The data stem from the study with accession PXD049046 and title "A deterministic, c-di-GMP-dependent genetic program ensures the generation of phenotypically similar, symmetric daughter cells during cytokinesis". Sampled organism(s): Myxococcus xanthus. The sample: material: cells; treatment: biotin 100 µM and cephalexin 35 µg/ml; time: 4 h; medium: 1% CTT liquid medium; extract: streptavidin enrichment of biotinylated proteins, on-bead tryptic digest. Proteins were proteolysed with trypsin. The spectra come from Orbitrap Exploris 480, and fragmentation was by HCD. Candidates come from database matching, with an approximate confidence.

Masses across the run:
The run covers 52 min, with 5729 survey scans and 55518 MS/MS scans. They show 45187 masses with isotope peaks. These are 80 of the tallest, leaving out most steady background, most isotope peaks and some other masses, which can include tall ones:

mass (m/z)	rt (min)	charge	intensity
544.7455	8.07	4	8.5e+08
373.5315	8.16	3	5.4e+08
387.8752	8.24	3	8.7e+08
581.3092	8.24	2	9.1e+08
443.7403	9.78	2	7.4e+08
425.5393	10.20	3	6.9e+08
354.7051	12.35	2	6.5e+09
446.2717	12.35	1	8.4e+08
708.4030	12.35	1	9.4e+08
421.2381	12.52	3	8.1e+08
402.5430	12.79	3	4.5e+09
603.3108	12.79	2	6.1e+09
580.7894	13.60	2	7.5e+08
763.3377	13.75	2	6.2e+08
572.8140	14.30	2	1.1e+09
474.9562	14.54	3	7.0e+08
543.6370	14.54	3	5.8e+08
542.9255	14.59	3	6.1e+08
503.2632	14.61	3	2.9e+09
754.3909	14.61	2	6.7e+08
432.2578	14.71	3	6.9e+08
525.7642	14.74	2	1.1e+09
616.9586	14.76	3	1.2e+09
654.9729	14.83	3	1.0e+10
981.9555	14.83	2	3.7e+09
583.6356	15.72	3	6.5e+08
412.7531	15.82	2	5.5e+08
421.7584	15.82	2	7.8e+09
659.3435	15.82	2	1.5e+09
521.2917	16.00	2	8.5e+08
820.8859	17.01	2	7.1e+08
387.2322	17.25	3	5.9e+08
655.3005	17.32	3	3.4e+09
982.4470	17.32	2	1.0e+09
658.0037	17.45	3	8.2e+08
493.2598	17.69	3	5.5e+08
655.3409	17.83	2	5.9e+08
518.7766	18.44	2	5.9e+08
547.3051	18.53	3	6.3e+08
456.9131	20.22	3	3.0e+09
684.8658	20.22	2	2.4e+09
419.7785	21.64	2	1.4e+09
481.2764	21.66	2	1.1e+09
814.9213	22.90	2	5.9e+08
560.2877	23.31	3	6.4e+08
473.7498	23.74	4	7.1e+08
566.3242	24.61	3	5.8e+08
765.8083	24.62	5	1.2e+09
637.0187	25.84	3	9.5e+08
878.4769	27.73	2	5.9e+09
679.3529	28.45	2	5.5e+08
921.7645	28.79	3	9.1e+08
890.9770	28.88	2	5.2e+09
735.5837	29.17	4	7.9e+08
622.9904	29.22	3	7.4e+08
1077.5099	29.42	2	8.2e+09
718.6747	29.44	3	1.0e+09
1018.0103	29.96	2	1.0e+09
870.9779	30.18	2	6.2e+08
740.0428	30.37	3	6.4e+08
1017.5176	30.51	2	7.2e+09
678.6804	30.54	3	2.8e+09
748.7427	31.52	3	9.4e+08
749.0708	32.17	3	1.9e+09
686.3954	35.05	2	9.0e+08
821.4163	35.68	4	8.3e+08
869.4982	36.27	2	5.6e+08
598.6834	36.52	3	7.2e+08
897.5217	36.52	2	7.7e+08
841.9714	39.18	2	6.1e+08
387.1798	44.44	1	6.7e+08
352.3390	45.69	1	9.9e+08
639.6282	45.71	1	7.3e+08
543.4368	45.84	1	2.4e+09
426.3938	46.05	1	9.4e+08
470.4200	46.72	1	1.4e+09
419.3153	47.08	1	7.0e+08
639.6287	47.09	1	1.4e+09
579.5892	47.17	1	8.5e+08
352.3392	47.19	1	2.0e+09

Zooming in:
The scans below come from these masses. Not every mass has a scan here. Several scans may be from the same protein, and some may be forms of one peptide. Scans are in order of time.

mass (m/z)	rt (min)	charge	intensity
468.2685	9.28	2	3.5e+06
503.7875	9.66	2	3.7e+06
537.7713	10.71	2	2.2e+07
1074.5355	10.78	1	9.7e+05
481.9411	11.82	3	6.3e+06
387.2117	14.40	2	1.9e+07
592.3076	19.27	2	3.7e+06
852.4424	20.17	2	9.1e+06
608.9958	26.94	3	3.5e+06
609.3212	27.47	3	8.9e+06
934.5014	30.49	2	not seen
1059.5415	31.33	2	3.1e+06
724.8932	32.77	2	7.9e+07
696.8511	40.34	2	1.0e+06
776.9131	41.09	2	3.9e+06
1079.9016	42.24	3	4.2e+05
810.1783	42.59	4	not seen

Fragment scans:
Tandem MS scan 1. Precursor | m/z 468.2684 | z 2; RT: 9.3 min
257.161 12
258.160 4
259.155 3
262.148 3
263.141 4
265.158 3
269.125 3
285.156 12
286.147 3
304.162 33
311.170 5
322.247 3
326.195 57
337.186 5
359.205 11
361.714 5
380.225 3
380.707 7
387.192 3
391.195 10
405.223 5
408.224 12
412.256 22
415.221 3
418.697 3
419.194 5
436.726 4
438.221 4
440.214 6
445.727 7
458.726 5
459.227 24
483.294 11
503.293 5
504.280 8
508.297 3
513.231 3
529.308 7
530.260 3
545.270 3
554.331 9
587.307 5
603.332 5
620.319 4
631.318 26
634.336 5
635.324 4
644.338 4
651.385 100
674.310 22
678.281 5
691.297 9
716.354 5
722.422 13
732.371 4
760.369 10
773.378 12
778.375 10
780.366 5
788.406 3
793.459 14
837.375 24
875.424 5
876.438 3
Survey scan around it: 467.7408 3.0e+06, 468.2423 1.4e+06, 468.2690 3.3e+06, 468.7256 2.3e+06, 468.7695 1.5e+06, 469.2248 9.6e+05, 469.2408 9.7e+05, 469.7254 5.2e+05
Putative peptide: AAAAPAAPAPK (near certain)
From: Serine-threonine protein kinase (MXAN_1088, Q1DDC5)
Peaks accounted for: 257.161: a4; 285.156: b4; 311.170: AAAP internal; 326.195: y7^2+; 337.186: PAAP internal; 361.714: y8^2+; 408.224: PAAPA internal; 412.256: y4; 483.294: y5; 554.331: y6; 603.332: b8-H2O; 651.385: y7; 722.422: y8; 793.459: y9

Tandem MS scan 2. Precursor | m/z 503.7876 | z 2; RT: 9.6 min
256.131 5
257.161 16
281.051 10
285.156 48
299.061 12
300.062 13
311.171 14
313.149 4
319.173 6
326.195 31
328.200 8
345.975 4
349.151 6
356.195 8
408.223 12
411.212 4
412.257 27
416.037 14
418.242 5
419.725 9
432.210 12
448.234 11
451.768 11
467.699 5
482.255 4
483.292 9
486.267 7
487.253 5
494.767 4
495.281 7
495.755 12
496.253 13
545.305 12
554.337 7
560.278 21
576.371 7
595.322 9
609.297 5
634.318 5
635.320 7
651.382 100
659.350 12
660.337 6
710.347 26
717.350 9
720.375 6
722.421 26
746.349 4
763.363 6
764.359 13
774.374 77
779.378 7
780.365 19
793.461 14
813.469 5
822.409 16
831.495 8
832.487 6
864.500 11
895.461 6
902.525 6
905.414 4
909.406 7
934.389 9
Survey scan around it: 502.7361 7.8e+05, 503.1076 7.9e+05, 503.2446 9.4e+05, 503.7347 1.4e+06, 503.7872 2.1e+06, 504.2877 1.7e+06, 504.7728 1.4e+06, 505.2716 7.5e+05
Relative to scan 1, this peptide measures about 71.04 Da heavier. The peaks in common include that scan's b4, y4, y5, y6, y7, y7^2+, y8 and y9.
Putative peptide: AAAAAPAAPAPK (near certain)
From: Serine-threonine protein kinase (MXAN_1088, Q1DDC5)
Peaks accounted for: 257.161: a4; 285.156: b4; 311.171: AAAP internal; 326.195: y7^2+; 328.200: a5; 356.195: b5; 408.223: PAAPA internal; 412.257: y4; 483.292: y5; 495.281: p-NH3^2+; 554.337: y6; 595.322: b8; 651.382: y7; 722.421: y8; 793.461: y9; 864.500: y10

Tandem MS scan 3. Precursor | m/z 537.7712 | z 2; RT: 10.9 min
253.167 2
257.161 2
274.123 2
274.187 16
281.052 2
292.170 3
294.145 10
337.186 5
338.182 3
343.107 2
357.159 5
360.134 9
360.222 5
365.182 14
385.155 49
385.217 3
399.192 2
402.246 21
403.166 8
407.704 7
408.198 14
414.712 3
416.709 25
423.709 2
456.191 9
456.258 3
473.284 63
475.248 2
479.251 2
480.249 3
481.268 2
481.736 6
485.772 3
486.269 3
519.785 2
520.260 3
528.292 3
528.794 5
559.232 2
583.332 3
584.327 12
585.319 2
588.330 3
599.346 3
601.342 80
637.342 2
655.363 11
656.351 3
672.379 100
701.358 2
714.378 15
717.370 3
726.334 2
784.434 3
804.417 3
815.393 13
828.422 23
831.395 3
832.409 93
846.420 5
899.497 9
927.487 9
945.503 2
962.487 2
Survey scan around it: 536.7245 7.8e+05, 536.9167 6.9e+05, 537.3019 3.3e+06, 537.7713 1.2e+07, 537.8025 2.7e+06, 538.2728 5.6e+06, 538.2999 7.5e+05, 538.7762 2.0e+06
Putative peptide: ELC(cam)AQAQVR (near certain)
From: Serine-threonine protein kinase (MXAN_1088, Q1DDC5)
Peaks accounted for: 257.161: y2-NH3; 274.123: LC(cam) internal; 274.187: y2; 360.134: C(cam)AQ internal; 385.155: b3-H2O; 385.217: y3-NH3; 402.246: y3; 403.166: b3; 408.198: y7-NH3^2+; 416.709: y7^2+; 456.191: b4-H2O; 456.258: y4-NH3; 473.284: y4; 601.342: y5; 672.379: y6; 832.409: y7; 945.503: y8
Another precursor seems to contribute: LRSEIDNVK, charge 2, m/z 537.30; its peaks: 360.222: y3; 475.248: y4; 486.269: b4; 714.378: b6; 828.422: b7; 927.487: b8

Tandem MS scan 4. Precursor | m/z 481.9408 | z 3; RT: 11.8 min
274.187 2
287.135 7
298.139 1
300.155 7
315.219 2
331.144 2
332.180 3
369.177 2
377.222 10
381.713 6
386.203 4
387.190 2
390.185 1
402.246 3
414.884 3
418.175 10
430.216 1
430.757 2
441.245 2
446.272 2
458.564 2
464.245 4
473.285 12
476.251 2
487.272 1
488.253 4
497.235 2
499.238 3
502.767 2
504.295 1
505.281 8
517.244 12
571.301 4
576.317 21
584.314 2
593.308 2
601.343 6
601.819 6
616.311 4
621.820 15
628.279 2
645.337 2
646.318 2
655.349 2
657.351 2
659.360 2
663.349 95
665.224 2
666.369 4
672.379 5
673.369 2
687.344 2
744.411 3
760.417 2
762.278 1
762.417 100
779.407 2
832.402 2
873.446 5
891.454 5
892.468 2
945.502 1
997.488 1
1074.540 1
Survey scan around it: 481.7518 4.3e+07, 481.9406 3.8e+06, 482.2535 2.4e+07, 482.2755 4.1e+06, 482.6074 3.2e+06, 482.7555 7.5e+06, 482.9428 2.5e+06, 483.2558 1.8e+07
Relative to scan 3, this peptide measures about 369.27 Da heavier. The peaks in common include scan 3's y2, y3, y4, y5, y6, y7 and y8.
Putative peptide: LKKELC(cam)AQAQVR (very likely)
From: Serine-threonine protein kinase (MXAN_1088, Q1DDC5)
Peaks accounted for: 274.187: y2; 402.246: y3; 473.285: y4; 584.314: y5-NH3; 593.308: y10-NH3^2+; 601.343: y5; 601.819: y10^2+; 655.349: y6-NH3; 657.351: y11-NH3^2+; 672.379: y6; 832.402: y7; 945.502: y8; 1074.540: y9
Another precursor seems to contribute: AEVSAQMVK, charge 2, m/z 481.75; its peaks: 300.155: b3; 377.222: y3; 387.190: b4; 505.281: y4; 576.317: y5; 663.349: y6; 762.417: y7

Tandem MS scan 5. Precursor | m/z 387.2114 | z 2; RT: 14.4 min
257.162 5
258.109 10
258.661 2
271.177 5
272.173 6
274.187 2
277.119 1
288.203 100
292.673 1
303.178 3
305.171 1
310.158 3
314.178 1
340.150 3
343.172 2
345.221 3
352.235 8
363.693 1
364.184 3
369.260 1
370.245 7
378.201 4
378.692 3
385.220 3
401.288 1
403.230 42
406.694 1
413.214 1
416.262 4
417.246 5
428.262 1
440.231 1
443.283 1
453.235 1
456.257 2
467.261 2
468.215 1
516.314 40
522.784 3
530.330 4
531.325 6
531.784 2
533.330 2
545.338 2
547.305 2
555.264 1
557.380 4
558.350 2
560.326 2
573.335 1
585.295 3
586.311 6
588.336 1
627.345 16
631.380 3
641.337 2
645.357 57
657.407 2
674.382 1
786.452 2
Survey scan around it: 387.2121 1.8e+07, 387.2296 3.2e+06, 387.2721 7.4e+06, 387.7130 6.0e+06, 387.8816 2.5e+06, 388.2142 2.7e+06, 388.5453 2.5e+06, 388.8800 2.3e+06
Putative peptide: GAELDLR (likely)
From: Serine-threonine protein kinase (MXAN_1088, Q1DDC5), if the peptide is right
Peaks accounted for: 258.109: b3; 258.661: y4^2+; 271.177: y2-NH3; 288.203: y2; 314.178: y5-H2O^2+; 385.220: y3-H2O; 403.230: y3; 516.314: y4; 627.345: y5-H2O; 645.357: y5

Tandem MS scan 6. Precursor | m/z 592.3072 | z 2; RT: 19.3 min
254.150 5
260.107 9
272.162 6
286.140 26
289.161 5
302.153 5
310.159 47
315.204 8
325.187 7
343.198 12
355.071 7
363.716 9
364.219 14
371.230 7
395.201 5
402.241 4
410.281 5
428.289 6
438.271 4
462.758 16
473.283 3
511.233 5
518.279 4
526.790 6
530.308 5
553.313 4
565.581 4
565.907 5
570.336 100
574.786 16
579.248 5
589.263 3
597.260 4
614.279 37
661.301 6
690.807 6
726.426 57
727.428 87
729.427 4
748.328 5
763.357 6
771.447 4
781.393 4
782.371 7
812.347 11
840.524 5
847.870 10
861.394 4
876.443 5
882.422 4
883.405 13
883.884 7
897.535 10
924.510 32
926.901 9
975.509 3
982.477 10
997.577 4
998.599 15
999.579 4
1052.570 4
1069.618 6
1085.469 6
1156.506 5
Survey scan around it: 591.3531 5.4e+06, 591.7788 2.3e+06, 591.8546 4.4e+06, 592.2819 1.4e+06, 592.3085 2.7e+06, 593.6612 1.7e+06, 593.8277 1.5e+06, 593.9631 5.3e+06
Putative peptide: MQK(bio)PALNR (very likely)
From: Serine-threonine protein kinase (MXAN_1088, Q1DDC5)
Peaks accounted for: 260.107: b2; 289.161: y2; 462.758: y6^2+; 473.283: y4; 518.279: y7-NH3^2+; 526.790: y7^2+; 553.313: y5-NH3; 570.336: y5; 614.279: b3; 782.371: b5; 924.510: y6; 1052.570: y7

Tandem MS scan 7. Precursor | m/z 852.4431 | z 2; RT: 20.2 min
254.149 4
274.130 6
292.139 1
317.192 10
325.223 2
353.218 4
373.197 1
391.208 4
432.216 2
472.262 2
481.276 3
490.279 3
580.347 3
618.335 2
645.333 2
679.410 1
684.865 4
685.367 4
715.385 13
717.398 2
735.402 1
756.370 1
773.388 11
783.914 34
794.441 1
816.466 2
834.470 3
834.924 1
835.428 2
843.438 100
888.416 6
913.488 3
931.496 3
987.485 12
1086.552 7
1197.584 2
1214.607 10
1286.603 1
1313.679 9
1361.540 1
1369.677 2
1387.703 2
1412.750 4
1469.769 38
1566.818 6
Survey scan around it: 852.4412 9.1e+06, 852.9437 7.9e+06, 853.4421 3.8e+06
Putative peptide: HPGVVQVVDQNVDAAR (near certain)
From: Serine-threonine protein kinase (MXAN_1088, Q1DDC5)
Peaks accounted for: 254.149: PGV internal; 274.130: b3-H2O; 292.139: b3; 317.192: y3; 353.218: PGVV internal; 373.197: b4-H2O; 391.208: b4; 432.216: y4; 472.262: b5-H2O; 481.276: PGVVQ internal; 490.279: b5; 580.347: PGVVQV internal; 618.335: b6; 645.333: y6; 717.398: b7; 773.388: y7; 783.914: y15^2+; 816.466: b8; 843.438: p-H2O^2+; 888.416: y8; 913.488: b9-H2O; 931.496: b9; 987.485: y9; 1086.552: y10; 1197.584: y11-NH3; 1214.607: y11; 1313.679: y12; 1369.677: b13-H2O; 1387.703: b13; 1412.750: y13; 1469.769: y14; 1566.818: y15

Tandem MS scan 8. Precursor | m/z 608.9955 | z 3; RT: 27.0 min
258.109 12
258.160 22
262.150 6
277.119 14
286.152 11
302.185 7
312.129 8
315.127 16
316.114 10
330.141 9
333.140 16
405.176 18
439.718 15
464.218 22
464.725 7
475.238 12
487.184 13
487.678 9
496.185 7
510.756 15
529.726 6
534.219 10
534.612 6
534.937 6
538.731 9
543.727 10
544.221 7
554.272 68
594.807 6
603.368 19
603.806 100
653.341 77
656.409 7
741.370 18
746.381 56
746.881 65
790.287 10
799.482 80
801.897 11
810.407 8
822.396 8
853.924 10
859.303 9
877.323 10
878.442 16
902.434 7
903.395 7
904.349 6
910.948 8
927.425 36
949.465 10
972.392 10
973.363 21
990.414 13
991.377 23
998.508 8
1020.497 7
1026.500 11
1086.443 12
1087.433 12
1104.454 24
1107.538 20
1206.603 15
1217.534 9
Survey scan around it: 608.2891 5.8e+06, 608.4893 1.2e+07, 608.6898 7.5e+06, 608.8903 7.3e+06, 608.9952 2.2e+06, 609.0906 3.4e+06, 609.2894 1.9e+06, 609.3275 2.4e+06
Putative peptide: ERLDAGGGNGVPVPFALR (toss-up)
From: Serine-threonine protein kinase (MXAN_1088, Q1DDC5), if the peptide is right
Peaks accounted for: 258.160: a2; 286.152: b2; 302.185: y5^2+; 464.218: b10^2+; 603.368: y5; 799.482: y7; 927.425: b10; 998.508: a11; 1026.500: b11

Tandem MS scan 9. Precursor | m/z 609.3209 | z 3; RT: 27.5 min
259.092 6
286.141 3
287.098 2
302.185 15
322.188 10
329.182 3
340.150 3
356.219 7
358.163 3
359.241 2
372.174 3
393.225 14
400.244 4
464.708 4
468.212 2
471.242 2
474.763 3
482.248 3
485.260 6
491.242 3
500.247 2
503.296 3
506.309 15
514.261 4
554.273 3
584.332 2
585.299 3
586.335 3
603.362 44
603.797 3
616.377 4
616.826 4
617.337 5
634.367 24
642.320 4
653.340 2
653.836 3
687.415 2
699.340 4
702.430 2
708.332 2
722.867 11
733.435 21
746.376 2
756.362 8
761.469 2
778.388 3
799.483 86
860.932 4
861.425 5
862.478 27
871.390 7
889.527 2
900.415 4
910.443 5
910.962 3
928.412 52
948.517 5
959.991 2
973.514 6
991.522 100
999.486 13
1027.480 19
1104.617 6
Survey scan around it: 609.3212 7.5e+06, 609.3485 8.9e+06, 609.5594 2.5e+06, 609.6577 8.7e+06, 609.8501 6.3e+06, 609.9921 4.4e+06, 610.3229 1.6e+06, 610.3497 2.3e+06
Putative peptide: ERLDAGGGN(deam)GVPVPFALR (near certain)
From: Serine-threonine protein kinase (MXAN_1088, Q1DDC5)
Peaks accounted for: 287.098: GGGN(deam) internal; 302.185: y5^2+; 359.241: y3; 400.244: y7^2+; 464.708: b10^2+; 506.309: y4; 514.261: b4; 585.299: b5; 586.335: y5-NH3; 603.362: y5; 603.797: b13-NH3^2+; 642.320: b6; 699.340: b7; 702.430: y6; 756.362: b8; 799.483: y7; 871.390: b9; 900.415: a10; 928.412: b10; 999.486: a11; 1027.480: b11

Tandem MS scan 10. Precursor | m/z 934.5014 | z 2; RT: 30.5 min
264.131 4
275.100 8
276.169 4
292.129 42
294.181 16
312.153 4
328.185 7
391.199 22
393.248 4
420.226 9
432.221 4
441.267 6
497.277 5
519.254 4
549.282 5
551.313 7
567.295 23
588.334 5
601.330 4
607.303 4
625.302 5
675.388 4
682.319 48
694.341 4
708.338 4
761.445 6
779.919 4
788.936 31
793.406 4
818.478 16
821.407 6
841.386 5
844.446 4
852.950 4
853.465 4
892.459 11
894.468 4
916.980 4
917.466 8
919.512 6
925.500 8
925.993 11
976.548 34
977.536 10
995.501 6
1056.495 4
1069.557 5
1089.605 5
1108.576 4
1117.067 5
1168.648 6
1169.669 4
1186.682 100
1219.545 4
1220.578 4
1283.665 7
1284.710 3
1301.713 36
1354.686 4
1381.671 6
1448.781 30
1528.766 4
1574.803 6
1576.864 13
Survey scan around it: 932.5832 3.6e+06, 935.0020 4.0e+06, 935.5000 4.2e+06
Putative peptide: YQKFDPIGTGPLGTVFK (near certain)
From: Serine-threonine protein kinase (MXAN_1088, Q1DDC5)
Peaks accounted for: 264.131: a2; 275.100: b2-NH3; 276.169: y2-H2O; 292.129: b2; 294.181: y2; 391.199: KFD internal; 393.248: y3; 420.226: b3; 519.254: QKFD internal; 549.282: b4-H2O; 551.313: y5; 567.295: b4; 682.319: b5; 761.445: y7; 788.936: y15^2+; 818.478: y8; 844.446: y16-NH3^2+; 852.950: b16-NH3^2+; 892.459: b7; 919.512: y9; 925.500: p-H2O^2+; 925.993: p-NH3^2+; 976.548: y10; 1169.669: y12-NH3; 1186.682: y12; 1301.713: y13; 1448.781: y14; 1574.803: b15; 1576.864: y15

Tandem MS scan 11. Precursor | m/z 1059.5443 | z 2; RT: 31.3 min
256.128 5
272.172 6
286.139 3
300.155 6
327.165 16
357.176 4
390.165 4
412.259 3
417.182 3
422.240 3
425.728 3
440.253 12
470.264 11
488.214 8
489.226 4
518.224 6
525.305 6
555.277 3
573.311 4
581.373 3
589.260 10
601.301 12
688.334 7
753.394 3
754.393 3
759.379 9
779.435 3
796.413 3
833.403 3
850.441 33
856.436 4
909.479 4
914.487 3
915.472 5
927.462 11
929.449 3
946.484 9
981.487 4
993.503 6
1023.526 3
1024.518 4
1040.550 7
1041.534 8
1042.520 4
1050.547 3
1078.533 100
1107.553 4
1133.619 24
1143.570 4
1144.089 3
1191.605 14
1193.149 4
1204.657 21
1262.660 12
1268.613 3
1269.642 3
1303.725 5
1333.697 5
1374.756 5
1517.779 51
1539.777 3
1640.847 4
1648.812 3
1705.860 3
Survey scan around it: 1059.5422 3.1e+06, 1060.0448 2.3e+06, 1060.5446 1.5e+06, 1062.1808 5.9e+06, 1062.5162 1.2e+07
Putative peptide: ALDLGMPSAAIPMPPPSAEPR (near certain)
From: Serine-threonine protein kinase (MXAN_1088, Q1DDC5)
Peaks accounted for: 256.128: PSA internal; 272.172: y2; 286.139: DLG internal; 300.155: b3; 327.165: PSAA internal; 417.182: DLGM internal; 440.253: PSAAI internal; 470.264: b5; 573.311: a6; 601.301: b6; 753.394: y7; 759.379: y15^2+; 833.403: y8-NH3; 850.441: y8; 856.436: b9; 927.462: b10; 981.487: y9; 1040.550: b11; 1050.547: p-H2O^2+; 1078.533: y10; 1191.605: y11; 1262.660: y12; 1268.613: b13; 1333.697: y13; 1517.779: y15; 1648.812: y16; 1705.860: y17

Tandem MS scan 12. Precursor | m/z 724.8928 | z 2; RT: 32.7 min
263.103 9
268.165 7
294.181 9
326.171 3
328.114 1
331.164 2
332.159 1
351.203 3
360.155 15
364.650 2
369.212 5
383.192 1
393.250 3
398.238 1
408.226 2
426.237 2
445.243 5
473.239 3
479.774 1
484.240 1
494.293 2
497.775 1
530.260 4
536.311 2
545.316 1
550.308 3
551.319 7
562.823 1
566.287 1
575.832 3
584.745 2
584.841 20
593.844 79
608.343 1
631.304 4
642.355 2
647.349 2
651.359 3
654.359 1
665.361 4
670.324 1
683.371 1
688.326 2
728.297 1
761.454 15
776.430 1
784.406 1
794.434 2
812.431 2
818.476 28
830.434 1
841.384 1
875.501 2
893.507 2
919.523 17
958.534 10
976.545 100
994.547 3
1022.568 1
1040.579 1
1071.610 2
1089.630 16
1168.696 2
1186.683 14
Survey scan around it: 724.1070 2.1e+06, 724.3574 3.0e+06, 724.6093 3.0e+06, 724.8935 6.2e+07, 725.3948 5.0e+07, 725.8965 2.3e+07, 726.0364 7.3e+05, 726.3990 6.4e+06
Compared with scan 10, this peptide measures about 419.22 Da lighter. Recurring here: scan 10's y2, y3, y5, y7, y8, y9, y10 and y12. Moved by the same mass: scan 10's b5 to 263.103 (b2 here), b7 to 473.239 (b4 here).
Putative peptide: FDPIGTGPLGTVFK (near certain)
From: Serine-threonine protein kinase (MXAN_1088, Q1DDC5)
Peaks accounted for: 263.103: b2; 268.165: PIG internal; 294.181: y2; 326.171: DPI internal; 332.159: a3; 360.155: b3; 369.212: PIGT internal; 383.192: DPIG internal; 393.250: y3; 426.237: PIGTG internal; 445.243: a4; 473.239: b4; 479.774: y10-H2O^2+; 494.293: y4; 530.260: b5; 536.311: y11-H2O^2+; 545.316: y11^2+; 551.319: y5; 584.841: y12-H2O^2+; 593.844: y12^2+; 631.304: b6; 642.355: y13-H2O^2+; 651.359: y13^2+; 670.324: b7-H2O; 688.326: b7; 761.454: y7; 818.476: y8; 919.523: y9; 958.534: y10-H2O; 976.545: y10; 1071.610: y11-H2O; 1089.630: y11; 1186.683: y12
Another precursor seems to contribute: RMMGHDLPDDLYGAVVEPLGHVSAASR, charge 4, m/z 724.11; its peaks: 728.297: b6; 784.406: y8; 841.384: b7; 994.547: y10

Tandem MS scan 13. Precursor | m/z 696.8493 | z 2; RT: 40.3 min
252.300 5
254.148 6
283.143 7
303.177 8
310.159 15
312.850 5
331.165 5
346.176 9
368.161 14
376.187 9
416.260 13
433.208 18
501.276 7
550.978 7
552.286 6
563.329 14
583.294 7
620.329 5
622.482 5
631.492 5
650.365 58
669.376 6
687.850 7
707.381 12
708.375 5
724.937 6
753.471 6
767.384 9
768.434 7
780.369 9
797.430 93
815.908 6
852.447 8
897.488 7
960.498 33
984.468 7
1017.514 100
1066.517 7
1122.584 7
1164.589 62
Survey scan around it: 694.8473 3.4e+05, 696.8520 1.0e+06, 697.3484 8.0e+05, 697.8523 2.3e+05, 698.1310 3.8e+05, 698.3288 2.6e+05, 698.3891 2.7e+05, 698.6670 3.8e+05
Putative peptide: DIFGYFSFLQR (near certain)
From: Serine-threonine protein kinase (MXAN_1088, Q1DDC5)
Peaks accounted for: 303.177: y2; 368.161: FGY internal; 376.187: b3; 416.260: y3; 433.208: b4; 563.329: y4; 650.365: y5; 687.850: p-H2O^2+; 797.430: y6; 960.498: y7; 1017.514: y8; 1164.589: y9

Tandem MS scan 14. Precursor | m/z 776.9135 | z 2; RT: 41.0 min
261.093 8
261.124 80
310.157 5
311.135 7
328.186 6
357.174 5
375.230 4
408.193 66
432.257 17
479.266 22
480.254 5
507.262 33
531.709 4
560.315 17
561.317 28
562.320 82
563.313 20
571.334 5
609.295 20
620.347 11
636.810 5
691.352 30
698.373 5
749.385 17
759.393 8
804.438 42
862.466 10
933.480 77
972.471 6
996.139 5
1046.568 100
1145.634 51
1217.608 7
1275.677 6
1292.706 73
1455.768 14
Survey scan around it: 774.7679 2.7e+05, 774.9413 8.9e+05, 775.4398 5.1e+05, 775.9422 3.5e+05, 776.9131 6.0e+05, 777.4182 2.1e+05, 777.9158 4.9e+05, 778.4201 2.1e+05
Putative peptide: PYFVLELMQGSLR (near certain)
From: Serine-threonine protein kinase (MXAN_1088, Q1DDC5)
Peaks accounted for: 261.124: b2; 375.230: y3; 408.193: b3; 432.257: y4; 479.266: a4; 507.262: b4; 560.315: y5; 620.347: b5; 691.352: y6; 749.385: b6; 804.438: y7; 862.466: b7; 933.480: y8; 1046.568: y9; 1145.634: y10; 1275.677: y11-NH3; 1292.706: y11; 1455.768: y12

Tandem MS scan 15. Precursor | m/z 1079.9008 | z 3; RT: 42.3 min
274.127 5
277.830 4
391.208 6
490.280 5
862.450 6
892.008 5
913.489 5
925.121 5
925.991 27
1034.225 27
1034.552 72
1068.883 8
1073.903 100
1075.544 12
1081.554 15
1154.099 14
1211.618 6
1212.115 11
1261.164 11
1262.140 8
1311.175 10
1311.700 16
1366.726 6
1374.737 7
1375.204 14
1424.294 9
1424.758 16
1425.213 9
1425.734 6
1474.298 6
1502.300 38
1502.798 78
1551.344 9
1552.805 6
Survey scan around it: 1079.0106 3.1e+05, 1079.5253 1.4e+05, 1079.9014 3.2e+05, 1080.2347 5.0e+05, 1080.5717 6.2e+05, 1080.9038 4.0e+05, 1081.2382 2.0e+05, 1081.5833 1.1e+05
Putative peptide: HPGVVQVVDQNVDAARPYFVLELMQGSLR (very likely)
From: Serine-threonine protein kinase (MXAN_1088, Q1DDC5)
Peaks accounted for: 274.127: b3-H2O; 391.208: b4; 490.280: b5; 913.489: b9-H2O; 925.991: y16^2+; 1073.903: p-H2O^3+; 1081.554: y19-NH3^2+; 1154.099: y20^2+; 1211.618: y21^2+; 1212.115: y21^2+ isotope; 1261.164: y22^2+; 1374.737: y24^2+; 1502.300: y27^2+; 1502.798: y27^2+ isotope; 1552.805: y13

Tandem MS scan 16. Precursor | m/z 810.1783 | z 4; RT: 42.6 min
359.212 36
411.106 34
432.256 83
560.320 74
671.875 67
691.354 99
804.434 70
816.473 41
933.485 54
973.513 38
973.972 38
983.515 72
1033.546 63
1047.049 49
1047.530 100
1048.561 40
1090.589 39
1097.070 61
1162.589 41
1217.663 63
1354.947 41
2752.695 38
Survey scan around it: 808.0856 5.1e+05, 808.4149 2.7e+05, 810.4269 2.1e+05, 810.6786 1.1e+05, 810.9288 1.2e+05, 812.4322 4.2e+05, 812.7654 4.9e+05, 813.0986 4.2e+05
Relative to scan 14, this peptide measures about 1684.87 Da heavier. Shared peaks include scan 14's y4, y5, y6, y7 and y8.
Putative peptide: HPGVVQVVDQNVDAARPYFVLELMQGSLR (very likely)
From: Serine-threonine protein kinase (MXAN_1088, Q1DDC5)
Peaks accounted for: 359.212: b7^2+; 432.256: y4; 560.320: y5; 691.354: y6; 804.434: y7; 816.473: b8; 933.485: y8; 973.513: b18^2+; 983.515: y17^2+; 1047.049: b19^2+

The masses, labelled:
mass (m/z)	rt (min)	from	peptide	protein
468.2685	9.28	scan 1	AAAAPAAPAPK	Serine-threonine protein kinase (Q1DDC5)
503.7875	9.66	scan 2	AAAAAPAAPAPK	Serine-threonine protein kinase (Q1DDC5)
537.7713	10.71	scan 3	ELC(cam)AQAQVR	Serine-threonine protein kinase (Q1DDC5)
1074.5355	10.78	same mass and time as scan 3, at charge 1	ELC(cam)AQAQVR	Serine-threonine protein kinase (Q1DDC5)
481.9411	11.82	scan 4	LKKELC(cam)AQAQVR	Serine-threonine protein kinase (Q1DDC5)
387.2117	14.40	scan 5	GAELDLR (uncertain)	Serine-threonine protein kinase (Q1DDC5), if the peptide is right
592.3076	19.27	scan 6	MQK(bio)PALNR	Serine-threonine protein kinase (Q1DDC5)
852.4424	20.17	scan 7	HPGVVQVVDQNVDAAR	Serine-threonine protein kinase (Q1DDC5)
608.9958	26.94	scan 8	ERLDAGGGNGVPVPFALR (uncertain)	Serine-threonine protein kinase (Q1DDC5), if the peptide is right
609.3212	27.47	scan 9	ERLDAGGGN(deam)GVPVPFALR	Serine-threonine protein kinase (Q1DDC5)
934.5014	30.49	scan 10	YQKFDPIGTGPLGTVFK	Serine-threonine protein kinase (Q1DDC5)
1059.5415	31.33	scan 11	ALDLGMPSAAIPMPPPSAEPR	Serine-threonine protein kinase (Q1DDC5)
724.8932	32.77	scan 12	FDPIGTGPLGTVFK	Serine-threonine protein kinase (Q1DDC5)
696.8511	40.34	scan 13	DIFGYFSFLQR	Serine-threonine protein kinase (Q1DDC5)
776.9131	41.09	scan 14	PYFVLELMQGSLR	Serine-threonine protein kinase (Q1DDC5)
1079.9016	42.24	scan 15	HPGVVQVVDQNVDAARPYFVLELMQGSLR	Serine-threonine protein kinase (Q1DDC5)
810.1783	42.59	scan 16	HPGVVQVVDQNVDAARPYFVLELMQGSLR	Serine-threonine protein kinase (Q1DDC5)

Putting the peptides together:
- Scans 1, 2, 3, 4, 6, 7, 9, 10, 11, 12, 13, 14, 15 and 16: 13 peptides of Serine-threonine protein kinase (MXAN_1088, Q1DDC5). These scans cover residues 1-8, 161-181, 220-231, 239-255, 272-282 and 289-347 of its 516 residues. Scans 5 and 8 may belong here too.